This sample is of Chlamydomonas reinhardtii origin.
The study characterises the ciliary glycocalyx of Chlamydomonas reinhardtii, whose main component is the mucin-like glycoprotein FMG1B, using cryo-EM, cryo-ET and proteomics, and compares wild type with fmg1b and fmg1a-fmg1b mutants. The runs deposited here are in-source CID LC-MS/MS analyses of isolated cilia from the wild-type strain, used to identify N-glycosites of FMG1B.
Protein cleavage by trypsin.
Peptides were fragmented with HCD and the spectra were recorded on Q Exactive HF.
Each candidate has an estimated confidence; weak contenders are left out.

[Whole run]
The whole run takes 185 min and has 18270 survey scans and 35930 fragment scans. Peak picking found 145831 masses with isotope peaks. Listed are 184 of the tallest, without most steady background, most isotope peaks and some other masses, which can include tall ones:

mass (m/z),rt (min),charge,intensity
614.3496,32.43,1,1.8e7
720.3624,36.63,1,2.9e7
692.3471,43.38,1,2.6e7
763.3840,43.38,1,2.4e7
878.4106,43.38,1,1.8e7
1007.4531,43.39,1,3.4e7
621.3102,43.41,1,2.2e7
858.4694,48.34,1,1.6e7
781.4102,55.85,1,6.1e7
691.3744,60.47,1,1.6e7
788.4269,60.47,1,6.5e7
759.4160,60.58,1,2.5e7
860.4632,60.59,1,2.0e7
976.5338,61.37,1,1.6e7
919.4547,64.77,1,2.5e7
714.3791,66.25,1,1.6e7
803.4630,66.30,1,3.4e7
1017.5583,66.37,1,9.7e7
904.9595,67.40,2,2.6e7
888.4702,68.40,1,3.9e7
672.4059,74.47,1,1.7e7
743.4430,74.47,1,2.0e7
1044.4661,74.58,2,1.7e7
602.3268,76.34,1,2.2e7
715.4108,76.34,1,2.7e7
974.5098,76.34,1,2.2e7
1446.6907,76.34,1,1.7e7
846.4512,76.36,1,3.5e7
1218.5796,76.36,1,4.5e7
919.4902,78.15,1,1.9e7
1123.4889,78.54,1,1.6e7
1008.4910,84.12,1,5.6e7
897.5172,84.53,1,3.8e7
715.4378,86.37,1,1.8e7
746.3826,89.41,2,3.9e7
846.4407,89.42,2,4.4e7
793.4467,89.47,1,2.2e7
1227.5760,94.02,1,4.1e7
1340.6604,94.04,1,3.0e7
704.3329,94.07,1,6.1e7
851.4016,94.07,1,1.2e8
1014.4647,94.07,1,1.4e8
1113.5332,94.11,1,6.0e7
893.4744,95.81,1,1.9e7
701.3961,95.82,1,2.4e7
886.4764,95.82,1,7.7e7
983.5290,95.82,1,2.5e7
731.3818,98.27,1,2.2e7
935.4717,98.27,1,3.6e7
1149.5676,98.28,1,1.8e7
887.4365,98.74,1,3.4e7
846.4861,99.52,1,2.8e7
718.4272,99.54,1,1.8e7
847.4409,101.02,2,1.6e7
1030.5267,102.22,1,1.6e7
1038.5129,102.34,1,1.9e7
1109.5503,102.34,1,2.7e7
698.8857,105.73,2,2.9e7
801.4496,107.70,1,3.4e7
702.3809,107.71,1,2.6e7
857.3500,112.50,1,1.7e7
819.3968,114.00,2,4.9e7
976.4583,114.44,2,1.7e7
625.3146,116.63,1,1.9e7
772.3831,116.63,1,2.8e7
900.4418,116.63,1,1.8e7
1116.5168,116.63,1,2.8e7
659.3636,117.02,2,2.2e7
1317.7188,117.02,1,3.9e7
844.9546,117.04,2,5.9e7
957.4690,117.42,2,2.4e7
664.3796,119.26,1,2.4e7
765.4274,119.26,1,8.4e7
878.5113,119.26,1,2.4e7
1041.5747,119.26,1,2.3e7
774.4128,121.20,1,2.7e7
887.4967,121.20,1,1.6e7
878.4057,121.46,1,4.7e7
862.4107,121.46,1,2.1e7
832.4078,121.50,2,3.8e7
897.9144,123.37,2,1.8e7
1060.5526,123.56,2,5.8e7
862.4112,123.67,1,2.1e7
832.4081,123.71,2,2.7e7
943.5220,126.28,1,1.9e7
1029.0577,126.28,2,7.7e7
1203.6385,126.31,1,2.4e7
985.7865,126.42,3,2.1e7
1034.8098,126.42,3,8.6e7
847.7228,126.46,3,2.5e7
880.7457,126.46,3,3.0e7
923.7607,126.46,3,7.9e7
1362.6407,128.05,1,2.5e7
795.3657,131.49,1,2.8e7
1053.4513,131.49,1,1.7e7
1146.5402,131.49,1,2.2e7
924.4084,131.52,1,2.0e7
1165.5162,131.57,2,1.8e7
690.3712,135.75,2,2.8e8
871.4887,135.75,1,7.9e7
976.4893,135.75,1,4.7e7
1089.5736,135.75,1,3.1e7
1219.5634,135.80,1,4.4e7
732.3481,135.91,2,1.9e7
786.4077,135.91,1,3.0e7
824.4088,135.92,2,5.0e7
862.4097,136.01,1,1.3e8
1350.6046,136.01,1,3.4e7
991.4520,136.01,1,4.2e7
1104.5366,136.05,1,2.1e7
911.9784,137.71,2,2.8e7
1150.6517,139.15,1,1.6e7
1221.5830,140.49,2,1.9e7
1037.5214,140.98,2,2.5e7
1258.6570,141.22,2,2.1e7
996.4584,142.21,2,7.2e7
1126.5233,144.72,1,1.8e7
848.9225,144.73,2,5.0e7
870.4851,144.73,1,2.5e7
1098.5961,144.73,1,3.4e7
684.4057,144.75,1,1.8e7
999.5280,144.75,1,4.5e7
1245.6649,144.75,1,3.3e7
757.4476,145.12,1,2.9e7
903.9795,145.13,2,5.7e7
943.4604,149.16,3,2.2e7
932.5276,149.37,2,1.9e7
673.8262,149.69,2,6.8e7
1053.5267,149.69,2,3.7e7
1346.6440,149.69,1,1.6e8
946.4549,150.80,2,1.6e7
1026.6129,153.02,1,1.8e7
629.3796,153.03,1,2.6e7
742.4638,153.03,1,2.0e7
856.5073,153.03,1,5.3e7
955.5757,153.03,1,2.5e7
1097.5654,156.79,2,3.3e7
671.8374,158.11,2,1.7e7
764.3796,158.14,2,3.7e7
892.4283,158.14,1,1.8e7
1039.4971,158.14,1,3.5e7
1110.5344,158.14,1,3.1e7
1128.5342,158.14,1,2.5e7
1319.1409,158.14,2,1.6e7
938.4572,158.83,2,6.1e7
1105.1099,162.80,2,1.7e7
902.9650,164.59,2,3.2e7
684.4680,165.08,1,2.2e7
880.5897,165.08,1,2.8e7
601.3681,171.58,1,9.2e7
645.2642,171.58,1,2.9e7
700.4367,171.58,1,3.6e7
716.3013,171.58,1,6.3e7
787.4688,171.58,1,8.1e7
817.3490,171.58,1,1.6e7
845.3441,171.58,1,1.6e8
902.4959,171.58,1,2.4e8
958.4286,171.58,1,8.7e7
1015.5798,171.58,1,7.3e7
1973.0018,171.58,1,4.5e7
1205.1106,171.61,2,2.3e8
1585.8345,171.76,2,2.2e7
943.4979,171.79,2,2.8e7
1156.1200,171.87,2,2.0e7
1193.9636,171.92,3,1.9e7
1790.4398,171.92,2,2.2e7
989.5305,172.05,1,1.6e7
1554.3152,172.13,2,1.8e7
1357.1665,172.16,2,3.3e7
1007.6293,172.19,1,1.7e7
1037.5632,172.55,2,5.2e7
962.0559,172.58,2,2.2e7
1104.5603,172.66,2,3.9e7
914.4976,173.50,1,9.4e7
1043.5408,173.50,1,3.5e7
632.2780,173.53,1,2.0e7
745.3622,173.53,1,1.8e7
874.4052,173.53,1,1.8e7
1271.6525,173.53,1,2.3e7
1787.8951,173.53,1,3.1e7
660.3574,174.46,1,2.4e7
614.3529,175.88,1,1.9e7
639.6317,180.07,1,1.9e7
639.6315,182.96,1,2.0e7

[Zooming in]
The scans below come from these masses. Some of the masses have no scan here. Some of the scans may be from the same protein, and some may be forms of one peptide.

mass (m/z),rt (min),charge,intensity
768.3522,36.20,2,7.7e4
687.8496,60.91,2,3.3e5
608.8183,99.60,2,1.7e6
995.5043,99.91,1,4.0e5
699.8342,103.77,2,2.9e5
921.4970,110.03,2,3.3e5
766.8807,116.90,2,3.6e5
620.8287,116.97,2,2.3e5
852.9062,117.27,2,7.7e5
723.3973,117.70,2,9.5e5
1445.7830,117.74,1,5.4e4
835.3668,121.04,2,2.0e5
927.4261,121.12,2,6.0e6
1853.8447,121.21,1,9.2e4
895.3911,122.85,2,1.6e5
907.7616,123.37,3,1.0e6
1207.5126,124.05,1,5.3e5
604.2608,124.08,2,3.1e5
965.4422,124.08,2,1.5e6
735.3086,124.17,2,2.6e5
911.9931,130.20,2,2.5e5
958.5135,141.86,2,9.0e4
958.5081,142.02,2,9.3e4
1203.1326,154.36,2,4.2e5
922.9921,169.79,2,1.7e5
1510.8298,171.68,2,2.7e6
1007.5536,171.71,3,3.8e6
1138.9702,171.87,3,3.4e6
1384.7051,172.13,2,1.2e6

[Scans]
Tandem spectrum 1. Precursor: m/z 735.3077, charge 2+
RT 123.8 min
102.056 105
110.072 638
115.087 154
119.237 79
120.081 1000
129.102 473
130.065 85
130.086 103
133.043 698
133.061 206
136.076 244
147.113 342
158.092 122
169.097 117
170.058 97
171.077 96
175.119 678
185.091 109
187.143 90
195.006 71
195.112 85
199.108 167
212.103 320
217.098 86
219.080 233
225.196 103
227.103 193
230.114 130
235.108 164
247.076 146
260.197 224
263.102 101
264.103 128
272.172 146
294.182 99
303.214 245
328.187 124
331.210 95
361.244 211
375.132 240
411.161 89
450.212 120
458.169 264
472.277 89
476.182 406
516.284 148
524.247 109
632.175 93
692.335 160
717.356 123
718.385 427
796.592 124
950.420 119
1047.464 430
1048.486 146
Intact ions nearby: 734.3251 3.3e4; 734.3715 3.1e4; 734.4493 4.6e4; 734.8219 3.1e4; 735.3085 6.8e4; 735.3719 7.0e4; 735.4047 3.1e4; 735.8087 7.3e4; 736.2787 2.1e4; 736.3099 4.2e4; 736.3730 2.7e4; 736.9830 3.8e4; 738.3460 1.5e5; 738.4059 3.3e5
Candidates, best first: {"FDC[+57.0215]PEEEMEKR": "99%"}
Source protein: adenylate kinase (CHLRE_01g029750v5, A0A2K3E6L7)
Annotation:
  102.056 immonium E
  120.081 immonium F
  133.043 immonium C(cam)
  158.092 y1-NH3
  175.119 y1
  235.108 a2
  263.102 b2
  303.214 y2
  524.247 y8++
  692.335 y5
  950.420 y7
  1047.464 y8

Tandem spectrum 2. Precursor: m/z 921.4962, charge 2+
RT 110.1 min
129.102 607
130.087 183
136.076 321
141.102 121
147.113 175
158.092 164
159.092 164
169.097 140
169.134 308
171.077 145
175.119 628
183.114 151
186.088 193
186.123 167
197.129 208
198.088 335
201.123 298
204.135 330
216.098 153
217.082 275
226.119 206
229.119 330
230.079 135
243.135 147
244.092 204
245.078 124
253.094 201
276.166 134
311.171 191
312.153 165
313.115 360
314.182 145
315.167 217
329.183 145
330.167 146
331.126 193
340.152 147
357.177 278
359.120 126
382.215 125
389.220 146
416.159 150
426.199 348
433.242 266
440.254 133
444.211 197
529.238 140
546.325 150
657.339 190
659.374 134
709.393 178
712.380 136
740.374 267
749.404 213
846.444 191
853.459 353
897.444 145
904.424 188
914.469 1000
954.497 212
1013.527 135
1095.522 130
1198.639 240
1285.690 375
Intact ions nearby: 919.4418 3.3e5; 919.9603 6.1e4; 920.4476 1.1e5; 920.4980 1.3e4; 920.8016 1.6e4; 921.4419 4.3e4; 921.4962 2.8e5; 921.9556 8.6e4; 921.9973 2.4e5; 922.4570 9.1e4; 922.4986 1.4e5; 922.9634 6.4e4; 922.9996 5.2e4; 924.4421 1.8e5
Candidates, best first: {"LDQSLPVKDHYLTQGK": "99%"}
Source protein: adenylate kinase (CHLRE_01g029750v5, A0A2K3E6L7)
Annotation:
  129.102 y1-H2O
  130.087 y1-NH3
  136.076 immonium Y
  147.113 y1
  186.123 y2-H2O
  201.123 a2
  204.135 y2
  229.119 b2
  313.115 int DQS-H2O
  314.182 y3-H2O
  315.167 y3-NH3
  329.183 a3
  331.126 int DQS
  340.152 b3-NH3
  357.177 b3
  416.159 int DHY
  426.199 b4-H2O
  433.242 y4
  440.254 int PVKD
  444.211 b4
  529.238 int DHYL
  546.325 y5
  709.393 y6
  740.374 int PVKDHY
  846.444 y7
  1285.690 y11

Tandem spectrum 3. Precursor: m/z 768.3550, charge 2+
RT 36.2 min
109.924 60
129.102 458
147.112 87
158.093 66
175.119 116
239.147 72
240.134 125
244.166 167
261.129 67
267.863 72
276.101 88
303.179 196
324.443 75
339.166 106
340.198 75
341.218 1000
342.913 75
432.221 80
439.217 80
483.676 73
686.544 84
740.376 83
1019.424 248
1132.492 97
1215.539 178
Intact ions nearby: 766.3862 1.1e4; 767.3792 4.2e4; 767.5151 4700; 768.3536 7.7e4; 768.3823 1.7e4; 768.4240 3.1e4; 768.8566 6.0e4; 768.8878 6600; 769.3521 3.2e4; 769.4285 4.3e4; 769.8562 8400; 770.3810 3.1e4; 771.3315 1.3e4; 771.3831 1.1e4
Candidates, best first: {"KQM[+15.9949]LAEEEEEQR": "90%"}
Source protein: Cilia- and flagella-associated protein 45 (CFAP45, A8I9E8)
Annotation:
  158.093 y1-NH3
  175.119 y1
  239.147 b2-H2O
  240.134 b2-NH3
  303.179 y2
  340.198 b3-CH4SO
  432.221 y3
  1019.424 y8
  1132.492 y9
  1215.539 b10-H2O

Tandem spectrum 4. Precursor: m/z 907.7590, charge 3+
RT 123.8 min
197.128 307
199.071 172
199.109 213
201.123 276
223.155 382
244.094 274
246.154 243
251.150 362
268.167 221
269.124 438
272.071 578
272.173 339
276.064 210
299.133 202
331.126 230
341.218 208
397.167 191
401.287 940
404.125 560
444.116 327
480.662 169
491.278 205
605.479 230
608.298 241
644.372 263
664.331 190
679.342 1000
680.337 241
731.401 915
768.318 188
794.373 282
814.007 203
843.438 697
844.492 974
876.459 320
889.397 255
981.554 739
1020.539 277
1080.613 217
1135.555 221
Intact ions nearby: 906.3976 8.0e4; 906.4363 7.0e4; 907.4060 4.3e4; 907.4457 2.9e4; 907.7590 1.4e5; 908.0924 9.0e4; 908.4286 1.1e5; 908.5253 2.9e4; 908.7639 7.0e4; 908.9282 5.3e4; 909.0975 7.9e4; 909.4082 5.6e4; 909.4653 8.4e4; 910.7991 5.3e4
Candidates, best first: {"GTQC[+57.0215]DQIKEEYEC[+57.0215]VHLSAGDLLR": "90%"}
Source protein: adenylate kinase (CHLRE_01g029750v5, A0A2K3E6L7)
Annotation:
  244.094 int AGD
  269.124 b3-H2O
  331.126 int SAGD
  397.167 int C[+57.0215]VH
  401.287 y3
  404.125 int QC[+57.0215]D
  491.278 y9++
  644.372 y6
  731.401 y7
  844.492 y8
  981.554 y9
  1080.613 y10

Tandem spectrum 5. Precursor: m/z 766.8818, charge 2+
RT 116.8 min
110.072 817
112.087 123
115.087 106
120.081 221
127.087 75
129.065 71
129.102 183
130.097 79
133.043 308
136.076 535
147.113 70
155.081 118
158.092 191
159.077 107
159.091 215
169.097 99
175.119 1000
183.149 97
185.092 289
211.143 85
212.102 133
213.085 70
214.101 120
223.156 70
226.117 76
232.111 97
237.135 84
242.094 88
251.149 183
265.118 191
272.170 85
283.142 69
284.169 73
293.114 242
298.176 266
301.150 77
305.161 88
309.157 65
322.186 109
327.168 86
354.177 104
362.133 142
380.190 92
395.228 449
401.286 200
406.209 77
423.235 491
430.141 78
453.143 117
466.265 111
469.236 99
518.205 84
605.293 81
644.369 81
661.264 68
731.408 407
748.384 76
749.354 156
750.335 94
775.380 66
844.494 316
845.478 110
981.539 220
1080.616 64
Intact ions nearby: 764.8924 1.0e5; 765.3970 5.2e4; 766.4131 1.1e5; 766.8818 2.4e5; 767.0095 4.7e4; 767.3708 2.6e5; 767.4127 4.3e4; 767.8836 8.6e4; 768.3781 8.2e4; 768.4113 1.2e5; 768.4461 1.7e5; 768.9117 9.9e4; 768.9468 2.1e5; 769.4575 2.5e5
Relative to scan 4, this peptide measures about 1188.51 Da lighter. The peaks in common include that scan's y3, y6, y7, y8, y9 and y10.
Candidates, best first: {"YEC[+57.0215]VHLSAGDLLR": "99%"}
Source protein: adenylate kinase (CHLRE_01g029750v5, A0A2K3E6L7)
Annotation:
  110.072 immonium H
  112.087 immonium R-NH3
  129.065 int AG
  133.043 immonium C(cam)
  136.076 immonium Y
  158.092 y1-NH3
  159.077 int SA
  175.119 y1
  223.156 int HL-CO
  237.135 int VH
  251.149 int HL
  265.118 a2
  293.114 b2
  401.286 y3
  453.143 b3
  644.369 y6
  731.408 y7
  844.494 y8
  981.539 y9
  1080.616 y10

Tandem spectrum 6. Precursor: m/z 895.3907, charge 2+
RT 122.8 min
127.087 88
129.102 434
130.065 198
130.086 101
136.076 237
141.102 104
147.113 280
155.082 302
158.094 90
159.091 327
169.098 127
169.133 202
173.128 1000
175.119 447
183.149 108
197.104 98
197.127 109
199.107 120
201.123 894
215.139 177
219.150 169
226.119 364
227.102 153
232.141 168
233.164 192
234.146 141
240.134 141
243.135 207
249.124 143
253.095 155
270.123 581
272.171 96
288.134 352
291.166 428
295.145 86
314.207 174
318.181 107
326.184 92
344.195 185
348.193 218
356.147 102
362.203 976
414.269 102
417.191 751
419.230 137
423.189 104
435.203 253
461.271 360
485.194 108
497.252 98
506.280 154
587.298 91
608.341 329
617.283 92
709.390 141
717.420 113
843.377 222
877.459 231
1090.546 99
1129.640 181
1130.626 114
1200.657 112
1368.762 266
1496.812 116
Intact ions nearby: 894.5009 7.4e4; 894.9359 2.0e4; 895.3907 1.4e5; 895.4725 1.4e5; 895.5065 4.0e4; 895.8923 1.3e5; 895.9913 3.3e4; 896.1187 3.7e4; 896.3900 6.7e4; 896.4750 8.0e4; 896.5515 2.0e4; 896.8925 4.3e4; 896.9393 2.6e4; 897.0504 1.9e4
Candidates, best first: {"TVLFFDC[+57.0215]PEEEM[+15.9949]EK": "90%"}
Source protein: adenylate kinase (CHLRE_01g029750v5, A0A2K3E6L7)
Annotation:
  129.102 y1-H2O
  130.086 y1-NH3
  147.113 y1
  173.128 a2
  201.123 b2
  314.207 b3
  356.147 int PEE
  423.189 y3
  461.271 b4
  608.341 b5
  843.377 y7-CH4SO

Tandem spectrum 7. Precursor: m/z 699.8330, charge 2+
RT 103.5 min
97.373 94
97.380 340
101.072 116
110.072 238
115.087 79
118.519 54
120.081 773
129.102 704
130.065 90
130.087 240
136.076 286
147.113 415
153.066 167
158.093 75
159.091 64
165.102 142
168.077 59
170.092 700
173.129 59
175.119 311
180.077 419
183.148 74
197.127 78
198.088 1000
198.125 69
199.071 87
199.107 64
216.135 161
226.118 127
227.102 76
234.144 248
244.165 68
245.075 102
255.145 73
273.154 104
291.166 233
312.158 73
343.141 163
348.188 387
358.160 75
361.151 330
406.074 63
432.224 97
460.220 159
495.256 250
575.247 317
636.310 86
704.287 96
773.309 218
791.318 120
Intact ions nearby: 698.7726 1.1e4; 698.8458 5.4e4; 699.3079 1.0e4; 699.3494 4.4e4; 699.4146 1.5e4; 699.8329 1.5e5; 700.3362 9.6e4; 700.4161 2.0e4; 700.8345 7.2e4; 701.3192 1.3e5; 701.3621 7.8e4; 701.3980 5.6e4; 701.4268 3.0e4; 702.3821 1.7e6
Candidates, best first: {"QS[-18.0106]YVDESLFGGSK": "75%"}
Source protein: Cilia- and flagella-associated protein 45 (CFAP45, A8I9E8), if the peptide is right
Annotation:
  101.072 a1
  120.081 immonium F
  129.102 y1-H2O
  130.087 y1-NH3
  136.076 immonium Y
  147.113 y1
  170.092 a2
  180.077 b2-H2O
  198.088 b2
  216.135 y2-H2O
  234.144 y2
  245.075 int DE
  273.154 y3-H2O
  291.166 y3
  343.141 b3-H2O
  348.188 y4
  361.151 b3
  432.224 a4
  460.220 b4
  495.256 y5
  575.247 b5
  704.287 b6
  773.309 b7-H2O
  791.318 b7

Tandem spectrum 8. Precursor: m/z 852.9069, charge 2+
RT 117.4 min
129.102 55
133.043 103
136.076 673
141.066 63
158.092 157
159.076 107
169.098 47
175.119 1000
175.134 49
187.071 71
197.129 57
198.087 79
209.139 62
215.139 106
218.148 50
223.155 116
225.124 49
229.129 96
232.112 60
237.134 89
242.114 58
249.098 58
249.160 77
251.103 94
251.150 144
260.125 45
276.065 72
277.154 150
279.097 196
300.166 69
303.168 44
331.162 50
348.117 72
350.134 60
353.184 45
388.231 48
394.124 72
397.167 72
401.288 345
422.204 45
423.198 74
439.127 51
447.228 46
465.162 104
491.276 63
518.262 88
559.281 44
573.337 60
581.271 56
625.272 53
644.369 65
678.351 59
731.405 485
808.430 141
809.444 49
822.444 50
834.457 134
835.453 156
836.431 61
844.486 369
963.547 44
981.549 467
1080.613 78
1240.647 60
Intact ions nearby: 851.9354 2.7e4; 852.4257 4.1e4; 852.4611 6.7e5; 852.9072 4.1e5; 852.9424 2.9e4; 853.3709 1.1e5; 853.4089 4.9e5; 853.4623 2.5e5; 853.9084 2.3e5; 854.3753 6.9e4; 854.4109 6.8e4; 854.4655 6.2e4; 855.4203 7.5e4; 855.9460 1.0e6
Candidates, best first: {"ADYDC[+57.0215]VHLSAGDLLR": "99%"}
Source protein: adenylate kinase (CHLRE_01g029750v5, A0A2K3E6L7)
Annotation:
  133.043 immonium C(cam)
  136.076 immonium Y
  158.092 y1-NH3
  159.076 a2
  175.119 y1
  187.071 b2
  209.139 int VH-CO
  223.155 int HL-CO
  237.134 int VH
  251.103 int DY-CO
  251.150 int HL
  276.065 int DC[+57.0215]
  279.097 int DY
  350.134 b3
  394.124 int DYD
  397.167 int C[+57.0215]VH
  401.288 y3
  439.127 int YDC[+57.0215]
  465.162 b4
  491.276 y9++
  573.337 y5
  644.369 y6
  731.405 y7
  844.486 y8
  981.549 y9
  1080.613 y10
  1240.647 y11

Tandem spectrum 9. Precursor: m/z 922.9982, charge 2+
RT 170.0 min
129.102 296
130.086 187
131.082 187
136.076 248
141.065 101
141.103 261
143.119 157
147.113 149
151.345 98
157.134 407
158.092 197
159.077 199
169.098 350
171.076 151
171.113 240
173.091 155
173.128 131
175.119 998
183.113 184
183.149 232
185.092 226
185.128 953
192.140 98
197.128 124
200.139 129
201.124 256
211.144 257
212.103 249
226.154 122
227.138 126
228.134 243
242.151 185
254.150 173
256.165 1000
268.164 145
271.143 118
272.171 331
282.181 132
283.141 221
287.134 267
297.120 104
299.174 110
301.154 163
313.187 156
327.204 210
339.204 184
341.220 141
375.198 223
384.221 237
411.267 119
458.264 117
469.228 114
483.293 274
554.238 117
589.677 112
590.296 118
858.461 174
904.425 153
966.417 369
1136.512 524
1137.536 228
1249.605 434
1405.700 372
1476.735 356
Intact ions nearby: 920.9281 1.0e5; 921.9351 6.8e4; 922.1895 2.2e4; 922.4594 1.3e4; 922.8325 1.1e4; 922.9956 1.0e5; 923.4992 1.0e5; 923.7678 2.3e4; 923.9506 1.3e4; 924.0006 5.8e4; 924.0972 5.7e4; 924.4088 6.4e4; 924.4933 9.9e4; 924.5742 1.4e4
Candidates, best first: {"LAAIAGVLGLGEFEEAER": "99%"}
Source protein: Heterokaryon incompatibility domain-containing protein (CHLRE_05g245700v5, A0A2K3DS63)
Annotation:
  157.134 a2
  158.092 y1-NH3
  175.119 y1
  185.128 b2
  228.134 int AGV
  242.151 int IAG
  256.165 b3
  287.134 y2-NH3
  313.187 int AIAG
  327.204 int AAIA
  341.220 int IAGV
  375.198 y3
  966.417 y8
  1136.512 y10
  1249.605 y11
  1405.700 y13
  1476.735 y14

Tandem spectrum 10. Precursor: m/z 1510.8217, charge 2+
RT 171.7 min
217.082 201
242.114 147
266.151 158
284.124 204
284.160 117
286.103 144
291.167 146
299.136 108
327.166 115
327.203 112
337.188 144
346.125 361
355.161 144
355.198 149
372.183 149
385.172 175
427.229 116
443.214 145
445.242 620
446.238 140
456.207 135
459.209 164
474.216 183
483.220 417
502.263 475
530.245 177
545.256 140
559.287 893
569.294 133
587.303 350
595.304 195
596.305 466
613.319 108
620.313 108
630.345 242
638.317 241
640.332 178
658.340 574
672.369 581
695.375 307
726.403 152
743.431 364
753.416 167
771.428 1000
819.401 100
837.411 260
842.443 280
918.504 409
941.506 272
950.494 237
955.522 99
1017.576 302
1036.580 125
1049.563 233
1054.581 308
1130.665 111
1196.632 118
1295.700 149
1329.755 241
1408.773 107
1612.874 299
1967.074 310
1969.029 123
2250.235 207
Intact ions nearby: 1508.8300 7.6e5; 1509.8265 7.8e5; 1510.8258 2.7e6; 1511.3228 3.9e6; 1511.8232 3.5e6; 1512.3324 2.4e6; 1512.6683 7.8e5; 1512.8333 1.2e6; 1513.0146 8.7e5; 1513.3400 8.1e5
Candidates, best first: {"KSEEIALPSVPGSLPADAQIVFVLGGPGSGK": "99%"}
Source protein: adenylate kinase (CHLRE_01g029750v5, A0A2K3E6L7)
Annotation:
  217.082 int SE
  242.114 int PGS
  266.151 int PSV-H2O
  284.124 int PAD
  284.160 int PSV
  291.167 y3
  299.136 int GPGS
  327.166 b3-H2O
  327.203 int VLGG
  346.125 int SEE
  355.161 int PADA
  355.198 int PGSL
  427.229 y5-H2O
  443.214 int EEIA
  445.242 y5
  456.207 b4-H2O
  459.209 int SEEI
  474.216 b4
  483.220 int PADAQ
  502.263 y6
  559.287 y7
  569.294 b5-H2O
  587.303 b5
  596.305 int PADAQI
  630.345 a6
  640.332 b6-H2O
  658.340 b6
  672.369 y8
  743.431 a7
  753.416 b15++
  771.428 b7
  918.504 y10
  955.522 b9
  1017.576 y11
  1036.580 b10-H2O
  1054.581 b10
  1130.665 y12
  1295.700 b13
  1329.755 y14
  1408.773 b14
  1612.874 y17
  1967.074 y21

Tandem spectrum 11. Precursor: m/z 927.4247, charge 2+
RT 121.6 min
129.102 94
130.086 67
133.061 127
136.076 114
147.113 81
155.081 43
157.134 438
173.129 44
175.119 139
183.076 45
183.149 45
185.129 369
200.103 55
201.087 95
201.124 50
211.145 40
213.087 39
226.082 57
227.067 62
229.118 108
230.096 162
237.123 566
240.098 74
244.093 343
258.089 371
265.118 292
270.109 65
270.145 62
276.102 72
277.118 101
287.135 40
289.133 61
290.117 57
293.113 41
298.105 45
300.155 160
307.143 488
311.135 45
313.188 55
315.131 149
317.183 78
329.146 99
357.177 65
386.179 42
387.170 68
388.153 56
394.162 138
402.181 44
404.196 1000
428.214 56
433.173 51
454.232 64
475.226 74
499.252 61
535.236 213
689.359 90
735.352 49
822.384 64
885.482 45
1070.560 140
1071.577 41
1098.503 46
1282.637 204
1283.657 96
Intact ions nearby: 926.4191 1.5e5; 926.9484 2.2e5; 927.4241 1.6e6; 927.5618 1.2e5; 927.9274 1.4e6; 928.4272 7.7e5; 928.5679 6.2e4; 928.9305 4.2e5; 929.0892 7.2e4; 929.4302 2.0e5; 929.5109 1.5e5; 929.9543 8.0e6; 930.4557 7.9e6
Candidates, best first: {"ALDQAEQFESSIMPC[+57.0215]K": "99%"}
Source protein: adenylate kinase (CHLRE_01g029750v5, A0A2K3E6L7)
Annotation:
  129.102 y1-H2O
  130.086 y1-NH3
  147.113 y1
  157.134 a2
  185.129 b2
  289.133 y2-H2O
  290.117 y2-NH3
  300.155 b3
  307.143 y2
  311.135 int QAE-H2O
  315.131 int DQA
  329.146 int QAE
  357.177 int LDQ
  387.170 y3-NH3
  404.196 y3
  428.214 b4
  499.252 b5
  535.236 y4
  735.352 y6
  822.384 y7
  1098.503 y9

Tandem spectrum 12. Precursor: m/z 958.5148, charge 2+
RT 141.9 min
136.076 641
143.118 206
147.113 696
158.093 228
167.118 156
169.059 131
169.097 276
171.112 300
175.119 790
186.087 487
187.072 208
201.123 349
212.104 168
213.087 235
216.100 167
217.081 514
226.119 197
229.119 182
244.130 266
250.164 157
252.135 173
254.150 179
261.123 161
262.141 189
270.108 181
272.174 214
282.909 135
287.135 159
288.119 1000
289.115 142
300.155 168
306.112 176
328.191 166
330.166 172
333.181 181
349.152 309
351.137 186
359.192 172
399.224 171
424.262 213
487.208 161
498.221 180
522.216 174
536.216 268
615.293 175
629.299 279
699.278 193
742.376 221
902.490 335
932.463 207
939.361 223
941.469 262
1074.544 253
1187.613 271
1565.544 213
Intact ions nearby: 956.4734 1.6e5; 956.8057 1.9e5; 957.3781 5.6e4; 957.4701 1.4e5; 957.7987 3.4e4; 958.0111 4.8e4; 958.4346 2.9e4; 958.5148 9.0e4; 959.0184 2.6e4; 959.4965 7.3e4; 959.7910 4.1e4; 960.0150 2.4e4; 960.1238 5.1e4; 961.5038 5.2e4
Candidates, best first: {"TDAVEVLLAAGADKDIADK with an M+1 precursor": "99%"}
Source protein: Heterokaryon incompatibility domain-containing protein (CHLRE_05g245700v5, A0A2K3DS63)
Annotation:
  147.113 y1
  217.081 b2
  244.130 y2-H2O
  262.141 y2
  270.108 b3-H2O
  288.119 b3
  300.155 int AVE
  333.181 y3
  399.224 int AVEV
  498.221 b5-H2O
  615.293 b6
  932.463 y9
  1074.544 y11
  1187.613 y12

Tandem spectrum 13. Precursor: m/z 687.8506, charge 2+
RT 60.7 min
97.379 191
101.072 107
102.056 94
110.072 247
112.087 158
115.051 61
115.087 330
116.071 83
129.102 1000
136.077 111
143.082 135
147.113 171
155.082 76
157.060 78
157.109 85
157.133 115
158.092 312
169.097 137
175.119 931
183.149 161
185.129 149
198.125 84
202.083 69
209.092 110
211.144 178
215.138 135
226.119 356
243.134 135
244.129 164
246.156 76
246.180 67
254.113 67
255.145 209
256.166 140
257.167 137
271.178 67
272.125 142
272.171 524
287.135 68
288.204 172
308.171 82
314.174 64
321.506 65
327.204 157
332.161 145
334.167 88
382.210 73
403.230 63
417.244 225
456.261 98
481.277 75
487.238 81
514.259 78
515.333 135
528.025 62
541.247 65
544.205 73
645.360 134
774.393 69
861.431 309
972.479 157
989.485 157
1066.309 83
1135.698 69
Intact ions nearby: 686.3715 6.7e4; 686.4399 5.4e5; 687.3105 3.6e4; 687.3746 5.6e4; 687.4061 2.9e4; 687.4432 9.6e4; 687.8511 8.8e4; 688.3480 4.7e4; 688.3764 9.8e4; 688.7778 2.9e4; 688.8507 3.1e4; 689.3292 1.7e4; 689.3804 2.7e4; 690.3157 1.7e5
Candidates, best first: {"AADKQSELDELR": "99%"}
Source protein: Cilia- and flagella-associated protein 45 (CFAP45, A8I9E8)
Annotation:
  101.072 immonium Q
  102.056 immonium E
  112.087 immonium R-NH3
  115.087 a2
  143.082 b2
  157.109 y1-H2O
  158.092 y1-NH3
  175.119 y1
  271.178 y2-NH3
  288.204 y2
  417.244 y3
  514.259 b5
  645.360 y5
  774.393 y6
  861.431 y7
  972.479 y8-NH3
  989.485 y8

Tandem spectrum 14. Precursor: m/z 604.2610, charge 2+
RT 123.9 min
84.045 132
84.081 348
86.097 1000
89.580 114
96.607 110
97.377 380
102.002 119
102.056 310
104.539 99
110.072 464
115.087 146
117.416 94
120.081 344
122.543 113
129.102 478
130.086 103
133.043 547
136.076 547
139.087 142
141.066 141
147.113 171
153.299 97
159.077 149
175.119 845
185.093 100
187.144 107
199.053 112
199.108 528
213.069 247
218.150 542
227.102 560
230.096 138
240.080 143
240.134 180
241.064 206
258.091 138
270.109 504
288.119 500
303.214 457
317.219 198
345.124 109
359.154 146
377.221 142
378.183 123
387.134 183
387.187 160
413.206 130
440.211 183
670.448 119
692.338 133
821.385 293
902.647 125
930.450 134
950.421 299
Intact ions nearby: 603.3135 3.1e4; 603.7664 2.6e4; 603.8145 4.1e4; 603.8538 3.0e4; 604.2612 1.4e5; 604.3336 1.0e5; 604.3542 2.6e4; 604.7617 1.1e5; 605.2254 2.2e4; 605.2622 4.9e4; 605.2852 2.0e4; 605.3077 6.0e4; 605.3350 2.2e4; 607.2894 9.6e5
Relative to scan 1, the neutral mass is about 262.09 Da lighter. Recurring here: that scan's y1, y2, y5 and y7.
Candidates, best first: {"C[+57.0215]PEEEMEKR": "98%"}
Source protein: adenylate kinase (CHLRE_01g029750v5, A0A2K3E6L7)
Annotation:
  84.045 immonium E-H2O
  84.081 immonium K-NH3
  102.056 immonium E
  133.043 a1
  175.119 y1
  230.096 a2
  240.080 b2-H2O
  258.091 b2
  303.214 y2
  387.134 b3
  692.338 y5
  821.385 y6
  950.421 y7

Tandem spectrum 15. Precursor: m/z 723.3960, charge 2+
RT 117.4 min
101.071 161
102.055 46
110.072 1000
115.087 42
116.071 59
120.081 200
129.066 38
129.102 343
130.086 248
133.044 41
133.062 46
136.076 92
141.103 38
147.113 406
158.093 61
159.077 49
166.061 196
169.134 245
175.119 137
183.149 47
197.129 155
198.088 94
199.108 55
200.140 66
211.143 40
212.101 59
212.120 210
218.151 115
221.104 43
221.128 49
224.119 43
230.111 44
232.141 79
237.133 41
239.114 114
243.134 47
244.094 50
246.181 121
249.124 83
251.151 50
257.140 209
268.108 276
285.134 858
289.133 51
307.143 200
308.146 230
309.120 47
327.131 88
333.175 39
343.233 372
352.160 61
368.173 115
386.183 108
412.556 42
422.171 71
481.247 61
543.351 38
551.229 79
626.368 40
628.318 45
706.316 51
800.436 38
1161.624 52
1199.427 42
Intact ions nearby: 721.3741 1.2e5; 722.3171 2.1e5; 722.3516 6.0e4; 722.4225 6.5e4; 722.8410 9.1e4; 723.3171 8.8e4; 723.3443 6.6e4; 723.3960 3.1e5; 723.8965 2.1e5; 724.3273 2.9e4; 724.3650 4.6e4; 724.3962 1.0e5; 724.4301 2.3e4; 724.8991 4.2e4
Candidates, best first: {"FHTFLEQSLPVK": "99%"}
Source protein: adenylate kinase (CHLRE_01g029750v5, A0A2K3E6L7)
Annotation:
  101.071 immonium Q
  102.055 immonium E
  110.072 immonium H
  120.081 immonium F
  129.102 y1-H2O
  130.086 y1-NH3
  147.113 y1
  169.134 int PV-CO
  183.149 int LP-CO
  197.129 int PV
  211.143 int LP
  221.104 int HT-H2O
  221.128 int TF-CO
  239.114 int HT
  243.134 int LE
  246.181 y2
  249.124 int TF
  257.140 a2
  285.134 b2
  343.233 y3
  368.173 b3-H2O
  386.183 b3
  543.351 y5

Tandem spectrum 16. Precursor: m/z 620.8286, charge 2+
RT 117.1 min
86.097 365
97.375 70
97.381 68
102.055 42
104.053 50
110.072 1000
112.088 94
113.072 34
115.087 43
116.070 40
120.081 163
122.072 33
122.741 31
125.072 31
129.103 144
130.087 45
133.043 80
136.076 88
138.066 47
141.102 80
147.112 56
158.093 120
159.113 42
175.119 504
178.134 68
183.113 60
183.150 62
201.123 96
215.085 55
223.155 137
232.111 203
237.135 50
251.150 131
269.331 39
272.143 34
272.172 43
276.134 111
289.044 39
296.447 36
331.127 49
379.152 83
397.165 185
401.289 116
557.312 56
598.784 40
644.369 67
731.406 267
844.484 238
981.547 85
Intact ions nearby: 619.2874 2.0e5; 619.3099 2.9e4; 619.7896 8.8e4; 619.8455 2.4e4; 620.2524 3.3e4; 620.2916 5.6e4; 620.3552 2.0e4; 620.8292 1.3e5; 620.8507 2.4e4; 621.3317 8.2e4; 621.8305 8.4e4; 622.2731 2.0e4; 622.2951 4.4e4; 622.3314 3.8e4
Against scan 5, the neutral mass is about 292.11 Da lighter. The peaks in common include that scan's y1, y3, y6, y7, y8 and y9.
Candidates, best first: {"C[+57.0215]VHLSAGDLLR": "99%"}
Source protein: adenylate kinase (CHLRE_01g029750v5, A0A2K3E6L7)
Annotation:
  86.097 immonium L/I
  110.072 immonium H
  112.088 immonium R-NH3
  133.043 a1
  158.093 y1-NH3
  175.119 y1
  183.113 int LS-H2O
  201.123 int LS
  223.155 int HL-CO
  232.111 a2
  237.135 int VH
  251.150 int HL
  331.127 int SAGD
  379.152 b3-H2O
  397.165 b3
  401.289 y3
  644.369 y6
  731.406 y7
  844.484 y8
  981.547 y9

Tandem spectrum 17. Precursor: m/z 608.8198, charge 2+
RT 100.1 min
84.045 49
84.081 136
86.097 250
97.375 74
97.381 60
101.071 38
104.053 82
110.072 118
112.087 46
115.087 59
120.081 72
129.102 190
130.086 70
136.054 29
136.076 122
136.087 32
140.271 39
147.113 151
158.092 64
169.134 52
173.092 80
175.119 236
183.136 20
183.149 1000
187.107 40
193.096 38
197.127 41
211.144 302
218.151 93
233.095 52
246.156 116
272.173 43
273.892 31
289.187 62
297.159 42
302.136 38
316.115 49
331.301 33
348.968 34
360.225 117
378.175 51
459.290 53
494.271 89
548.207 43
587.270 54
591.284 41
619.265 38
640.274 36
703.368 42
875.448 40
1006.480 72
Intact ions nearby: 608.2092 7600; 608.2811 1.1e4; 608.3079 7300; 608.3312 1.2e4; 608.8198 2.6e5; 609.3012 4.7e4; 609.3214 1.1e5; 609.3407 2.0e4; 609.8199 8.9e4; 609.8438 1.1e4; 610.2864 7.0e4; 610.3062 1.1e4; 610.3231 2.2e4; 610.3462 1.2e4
Candidates, best first: {"PIMTAEDVAAAK": "99%"}
Source protein: Cilia- and flagella-associated protein 45 (CFAP45, A8I9E8)
Annotation:
  84.045 immonium E-H2O
  84.081 immonium K-NH3
  86.097 immonium L/I
  104.053 immonium M
  129.102 y1-H2O
  130.086 y1-NH3
  147.113 y1
  173.092 int TA
  183.149 a2
  211.144 b2
  218.151 y2
  233.095 int MT
  289.187 y3
  302.136 int TAE
  316.115 int AED
  360.225 y4
  459.290 y5
  703.368 y7
  875.448 y9
  1006.480 y10

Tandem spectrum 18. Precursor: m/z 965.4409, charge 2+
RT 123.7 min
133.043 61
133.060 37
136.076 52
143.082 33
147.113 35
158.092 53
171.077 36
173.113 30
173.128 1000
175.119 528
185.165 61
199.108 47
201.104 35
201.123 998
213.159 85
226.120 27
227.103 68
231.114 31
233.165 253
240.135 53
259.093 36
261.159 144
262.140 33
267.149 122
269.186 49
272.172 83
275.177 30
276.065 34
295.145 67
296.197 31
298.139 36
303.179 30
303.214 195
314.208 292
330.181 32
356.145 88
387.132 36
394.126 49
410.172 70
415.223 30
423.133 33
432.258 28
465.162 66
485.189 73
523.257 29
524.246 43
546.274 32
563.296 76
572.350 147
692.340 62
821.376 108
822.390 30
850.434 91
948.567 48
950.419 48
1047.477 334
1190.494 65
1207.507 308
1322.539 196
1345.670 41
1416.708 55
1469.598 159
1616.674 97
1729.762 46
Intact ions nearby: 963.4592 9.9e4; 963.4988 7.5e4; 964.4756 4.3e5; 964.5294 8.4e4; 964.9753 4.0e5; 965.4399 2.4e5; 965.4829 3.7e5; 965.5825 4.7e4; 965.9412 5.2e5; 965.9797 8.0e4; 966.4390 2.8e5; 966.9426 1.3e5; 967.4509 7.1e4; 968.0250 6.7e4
Against scan 1, this peptide measures about 460.27 Da heavier. The peaks in common include scan 1's y1, y2, y5, y7, y8 and y8++.
Candidates, best first: {"TVLFFDC[+57.0215]PEEEMEKR": "99%"}
Source protein: adenylate kinase (CHLRE_01g029750v5, A0A2K3E6L7)
Annotation:
  133.043 immonium C(cam)
  158.092 y1-NH3
  173.128 a2
  175.119 y1
  185.165 int VL-CO
  199.108 int PE-CO
  201.123 b2
  213.159 int VL
  227.103 int PE
  233.165 int LF-CO
  259.093 int EE
  261.159 int LF
  267.149 int FF-CO
  276.065 int DC[+57.0215]
  295.145 int FF
  296.197 b3-H2O
  303.214 y2
  314.208 b3
  356.145 int PEE
  387.132 int C[+57.0215]PE
  410.172 int FFD
  423.133 int FDC[+57.0215]
  432.258 y3
  485.189 int PEEE
  523.257 int LFFD
  524.246 y8++
  546.274 y4-NH3
  563.296 y4
  692.340 y5
  821.376 y6
  950.419 y7
  1047.477 y8
  1190.494 y9-NH3
  1207.507 y9
  1322.539 y10
  1469.598 y11
  1616.674 y12
  1729.762 y13

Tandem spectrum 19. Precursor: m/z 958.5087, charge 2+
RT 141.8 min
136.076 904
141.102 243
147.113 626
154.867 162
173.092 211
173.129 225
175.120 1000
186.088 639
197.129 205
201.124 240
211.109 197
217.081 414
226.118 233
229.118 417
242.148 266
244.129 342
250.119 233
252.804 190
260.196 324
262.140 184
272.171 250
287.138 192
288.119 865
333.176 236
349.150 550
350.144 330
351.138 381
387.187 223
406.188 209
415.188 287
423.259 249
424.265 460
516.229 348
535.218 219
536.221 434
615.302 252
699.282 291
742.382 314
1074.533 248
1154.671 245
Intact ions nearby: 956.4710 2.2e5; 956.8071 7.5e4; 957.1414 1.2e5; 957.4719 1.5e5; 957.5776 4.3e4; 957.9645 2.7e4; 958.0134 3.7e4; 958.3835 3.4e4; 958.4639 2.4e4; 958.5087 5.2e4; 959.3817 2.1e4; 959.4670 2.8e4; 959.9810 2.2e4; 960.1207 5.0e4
Candidates, best first: {"TDAVEVLLAAGADKDIADK with an M+1 precursor": "99%"}
Source protein: Heterokaryon incompatibility domain-containing protein (CHLRE_05g245700v5, A0A2K3DS63)
Annotation:
  147.113 y1
  217.081 b2
  244.129 y2-H2O
  262.140 y2
  288.119 b3
  333.176 y3
  387.187 b4
  516.229 b5
  615.302 b6
  1074.533 y11

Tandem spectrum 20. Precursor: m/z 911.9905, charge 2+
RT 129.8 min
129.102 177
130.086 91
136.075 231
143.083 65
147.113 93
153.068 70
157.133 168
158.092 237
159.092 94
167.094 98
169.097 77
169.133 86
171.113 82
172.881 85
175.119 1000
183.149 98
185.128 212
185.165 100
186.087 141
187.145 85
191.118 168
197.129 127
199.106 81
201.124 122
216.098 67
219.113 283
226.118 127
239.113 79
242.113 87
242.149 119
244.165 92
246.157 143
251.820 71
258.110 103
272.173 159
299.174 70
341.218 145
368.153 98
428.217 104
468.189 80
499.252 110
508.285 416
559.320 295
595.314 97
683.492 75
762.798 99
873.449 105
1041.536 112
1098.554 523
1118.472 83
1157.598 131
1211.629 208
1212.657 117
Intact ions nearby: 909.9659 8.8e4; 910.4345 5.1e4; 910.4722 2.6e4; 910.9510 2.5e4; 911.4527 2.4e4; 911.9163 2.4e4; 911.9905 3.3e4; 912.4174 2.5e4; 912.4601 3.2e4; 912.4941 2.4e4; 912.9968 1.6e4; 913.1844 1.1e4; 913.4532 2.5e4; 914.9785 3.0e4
Candidates, best first: {"ALGQELLGPAAAGDIAEAR": "99%"}
Source protein: Heterokaryon incompatibility domain-containing protein (CHLRE_05g245700v5, A0A2K3DS63)
Annotation:
  143.083 int AA
  157.133 a2
  158.092 y1-NH3
  169.097 int PA
  171.113 int LG
  175.119 y1
  185.128 b2
  186.087 int GQ
  226.118 int GPA
  242.149 b3
  246.157 y2
  258.110 int QE
  299.174 int LGQ
  428.217 y9-H2O++
  499.252 b5
  559.320 y5
  595.314 b6-NH3
  873.449 y9
  1041.536 y11
  1098.554 y12
  1211.629 y13

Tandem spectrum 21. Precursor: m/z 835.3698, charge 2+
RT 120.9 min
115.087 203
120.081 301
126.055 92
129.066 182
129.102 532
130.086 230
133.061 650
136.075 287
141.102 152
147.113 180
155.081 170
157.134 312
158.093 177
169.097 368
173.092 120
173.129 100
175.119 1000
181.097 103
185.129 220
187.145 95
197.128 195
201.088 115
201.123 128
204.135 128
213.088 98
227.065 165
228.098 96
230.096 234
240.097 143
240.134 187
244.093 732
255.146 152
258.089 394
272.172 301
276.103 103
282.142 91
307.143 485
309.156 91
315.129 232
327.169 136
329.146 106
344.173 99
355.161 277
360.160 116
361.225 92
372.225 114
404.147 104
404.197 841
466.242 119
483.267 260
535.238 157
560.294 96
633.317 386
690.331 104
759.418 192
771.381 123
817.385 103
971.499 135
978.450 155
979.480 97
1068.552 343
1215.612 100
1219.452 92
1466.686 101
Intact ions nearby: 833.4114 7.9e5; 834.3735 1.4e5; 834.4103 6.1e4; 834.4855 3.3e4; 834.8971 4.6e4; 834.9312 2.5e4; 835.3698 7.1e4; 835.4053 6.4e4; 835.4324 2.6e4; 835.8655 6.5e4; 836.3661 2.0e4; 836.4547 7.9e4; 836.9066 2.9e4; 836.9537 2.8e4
Against scan 11, the neutral mass is about 184.11 Da lighter. Shared peaks include that scan's y1, y2, y3 and y4.
Candidates, best first: {"DQAEQFESSIMPC[+57.0215]K": "80%"}
Source protein: adenylate kinase (CHLRE_01g029750v5, A0A2K3E6L7), if the peptide is right
Annotation:
  120.081 immonium F
  129.102 y1-H2O
  130.086 y1-NH3
  147.113 y1
  227.065 b2-NH3
  244.093 b2
  307.143 y2
  315.129 b3
  329.146 int QAE
  404.197 y3
  535.238 y4

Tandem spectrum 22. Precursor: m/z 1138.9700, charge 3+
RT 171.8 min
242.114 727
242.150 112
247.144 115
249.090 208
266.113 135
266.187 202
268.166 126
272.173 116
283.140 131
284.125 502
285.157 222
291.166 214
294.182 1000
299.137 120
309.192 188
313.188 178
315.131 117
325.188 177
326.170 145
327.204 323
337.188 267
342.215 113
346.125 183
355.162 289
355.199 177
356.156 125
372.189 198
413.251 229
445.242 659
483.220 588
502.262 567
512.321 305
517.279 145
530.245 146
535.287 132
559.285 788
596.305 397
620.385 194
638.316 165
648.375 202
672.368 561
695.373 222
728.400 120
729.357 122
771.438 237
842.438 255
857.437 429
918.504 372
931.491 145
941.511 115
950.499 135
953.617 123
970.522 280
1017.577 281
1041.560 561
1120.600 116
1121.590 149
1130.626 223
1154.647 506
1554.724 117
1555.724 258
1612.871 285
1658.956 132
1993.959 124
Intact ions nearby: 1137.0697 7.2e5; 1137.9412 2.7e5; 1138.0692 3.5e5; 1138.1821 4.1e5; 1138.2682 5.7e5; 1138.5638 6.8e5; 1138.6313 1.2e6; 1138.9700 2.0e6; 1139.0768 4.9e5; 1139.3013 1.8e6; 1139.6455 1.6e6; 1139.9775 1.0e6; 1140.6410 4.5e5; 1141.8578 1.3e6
Candidates, best first: {"KAAAAVSEEIALPPVPGSLPADAQIVFVLGGPGSGK with an M+1 precursor": "90%"}
Source protein: adenylate kinase (CHLRE_01g029750v5, A0A2K3E6L7)
Annotation:
  242.114 int PGS
  242.150 int QI
  247.144 int VF
  284.125 int PAD
  285.157 int AAAA
  291.166 y3
  294.182 int PPV
  299.137 int GPGS
  313.188 int AQI
  315.131 int DAQ
  325.188 b4-NH3
  327.204 int VLGG
  342.215 b4
  346.125 int SEE
  355.162 int PADA
  355.199 int PGSL
  413.251 b5
  445.242 y5
  483.220 int PADAQ
  502.262 y6
  512.321 b6
  535.287 int PPVPGS
  559.285 y7
  596.305 int PADAQI
  672.368 y8
  728.400 b8
  771.438 y9
  857.437 b9
  918.504 y10
  941.511 b20-NH3++
  970.522 b10
  1017.577 y11
  1041.560 b11
  1130.626 y24++
  1154.647 b12
  1612.871 y17

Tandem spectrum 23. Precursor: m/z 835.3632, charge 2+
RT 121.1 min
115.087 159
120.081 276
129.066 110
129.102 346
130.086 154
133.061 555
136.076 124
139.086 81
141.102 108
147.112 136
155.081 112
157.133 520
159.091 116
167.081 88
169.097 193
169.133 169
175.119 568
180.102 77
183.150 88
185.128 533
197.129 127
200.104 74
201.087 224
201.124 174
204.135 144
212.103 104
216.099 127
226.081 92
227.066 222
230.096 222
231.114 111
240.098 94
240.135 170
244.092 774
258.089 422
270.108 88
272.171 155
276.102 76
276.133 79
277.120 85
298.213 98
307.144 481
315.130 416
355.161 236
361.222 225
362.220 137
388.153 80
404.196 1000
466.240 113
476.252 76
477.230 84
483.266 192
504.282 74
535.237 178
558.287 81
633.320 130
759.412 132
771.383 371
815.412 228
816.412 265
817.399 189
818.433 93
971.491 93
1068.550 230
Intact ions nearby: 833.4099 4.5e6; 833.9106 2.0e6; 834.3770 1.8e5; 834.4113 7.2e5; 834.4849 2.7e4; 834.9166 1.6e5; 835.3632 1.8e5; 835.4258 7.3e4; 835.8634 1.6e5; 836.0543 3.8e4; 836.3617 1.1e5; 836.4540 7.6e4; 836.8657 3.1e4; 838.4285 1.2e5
Against scan 11, this peptide measures about 184.12 Da lighter. The peaks in common include scan 11's y1, y2, y3 and y4. Shifted by that mass: that scan's b4 to 244.092 (b2 here), b5 to 315.130 (b3 here).
Candidates, best first: {"DQAEQFESSIMPC[+57.0215]K": "80%"}
Source protein: adenylate kinase (CHLRE_01g029750v5, A0A2K3E6L7), if the peptide is right
Annotation:
  120.081 immonium F
  129.102 y1-H2O
  130.086 y1-NH3
  147.112 y1
  216.099 a2
  226.081 b2-H2O
  227.066 b2-NH3
  244.092 b2
  307.144 y2
  315.130 b3
  404.196 y3
  535.237 y4

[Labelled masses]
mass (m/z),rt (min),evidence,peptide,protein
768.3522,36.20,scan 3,KQM[+15.9949]LAEEEEEQR,CFAP45
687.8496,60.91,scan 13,AADKQSELDELR,CFAP45
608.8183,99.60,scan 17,PIMTAEDVAAAK,CFAP45
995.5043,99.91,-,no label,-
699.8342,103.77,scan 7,QS[-18.0106]YVDESLFGGSK (uncertain),"CFAP45, if the peptide is right"
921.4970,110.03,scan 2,LDQSLPVKDHYLTQGK,adenylate kinase (A0A2K3E6L7)
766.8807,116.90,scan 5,YEC[+57.0215]VHLSAGDLLR,adenylate kinase (A0A2K3E6L7)
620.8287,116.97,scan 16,C[+57.0215]VHLSAGDLLR,adenylate kinase (A0A2K3E6L7)
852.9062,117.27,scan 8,ADYDC[+57.0215]VHLSAGDLLR,adenylate kinase (A0A2K3E6L7)
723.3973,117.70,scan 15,FHTFLEQSLPVK,adenylate kinase (A0A2K3E6L7)
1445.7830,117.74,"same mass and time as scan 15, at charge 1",FHTFLEQSLPVK,adenylate kinase (A0A2K3E6L7)
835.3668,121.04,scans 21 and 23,DQAEQFESSIMPC[+57.0215]K (uncertain),"adenylate kinase (A0A2K3E6L7), if the peptide is right"
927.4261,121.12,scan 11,ALDQAEQFESSIMPC[+57.0215]K,adenylate kinase (A0A2K3E6L7)
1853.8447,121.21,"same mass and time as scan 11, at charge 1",ALDQAEQFESSIMPC[+57.0215]K,adenylate kinase (A0A2K3E6L7)
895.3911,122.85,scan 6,TVLFFDC[+57.0215]PEEEM[+15.9949]EK,adenylate kinase (A0A2K3E6L7)
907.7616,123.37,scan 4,GTQC[+57.0215]DQIKEEYEC[+57.0215]VHLSAGDLLR,adenylate kinase (A0A2K3E6L7)
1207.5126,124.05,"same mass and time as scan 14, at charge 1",C[+57.0215]PEEEMEKR,adenylate kinase (A0A2K3E6L7)
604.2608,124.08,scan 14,C[+57.0215]PEEEMEKR,adenylate kinase (A0A2K3E6L7)
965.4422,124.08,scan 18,TVLFFDC[+57.0215]PEEEMEKR,adenylate kinase (A0A2K3E6L7)
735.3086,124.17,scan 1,FDC[+57.0215]PEEEMEKR,adenylate kinase (A0A2K3E6L7)
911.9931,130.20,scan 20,ALGQELLGPAAAGDIAEAR,Heterokaryon incompatibility domain-containing protein (A0A2K3DS63)
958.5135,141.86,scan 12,TDAVEVLLAAGADKDIADK with an M+1 precursor,Heterokaryon incompatibility domain-containing protein (A0A2K3DS63)
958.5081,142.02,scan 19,TDAVEVLLAAGADKDIADK with an M+1 precursor,Heterokaryon incompatibility domain-containing protein (A0A2K3DS63)
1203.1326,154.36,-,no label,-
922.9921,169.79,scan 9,LAAIAGVLGLGEFEEAER,Heterokaryon incompatibility domain-containing protein (A0A2K3DS63)
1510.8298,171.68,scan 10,KSEEIALPSVPGSLPADAQIVFVLGGPGSGK,adenylate kinase (A0A2K3E6L7)
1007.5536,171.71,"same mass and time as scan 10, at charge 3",KSEEIALPSVPGSLPADAQIVFVLGGPGSGK,adenylate kinase (A0A2K3E6L7)
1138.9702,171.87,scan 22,KAAAAVSEEIALPPVPGSLPADAQIVFVLGGPGSGK with an M+1 precursor,adenylate kinase (A0A2K3E6L7)
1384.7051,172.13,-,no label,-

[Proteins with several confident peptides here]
- Scans 1, 2, 4, 5, 6, 8, 10, 11, 14, 15, 16, 18 and 22: 13 peptides of adenylate kinase (CHLRE_01g029750v5, A0A2K3E6L7). These scans cover residues 85-97, 165-179, 205-220, 514-536, 588-603, 1284-1295, 1332-1367, 1542-1572 and 1581-1595 of its 1747 residues. Scans 21 and 23 may belong here too.
- Scans 3, 13 and 17: 3 peptides of Cilia- and flagella-associated protein 45 (CFAP45, A8I9E8). These scans cover residues 73-84, 171-182 and 335-346 of its 501 residues. Scan 7 may belong here too.
- Scans 9, 12, 19 and 20: 3 peptides of Heterokaryon incompatibility domain-containing protein (CHLRE_05g245700v5, A0A2K3DS63). These scans cover residues 569-586, 591-609 and 1171-1189 of its 1240 residues.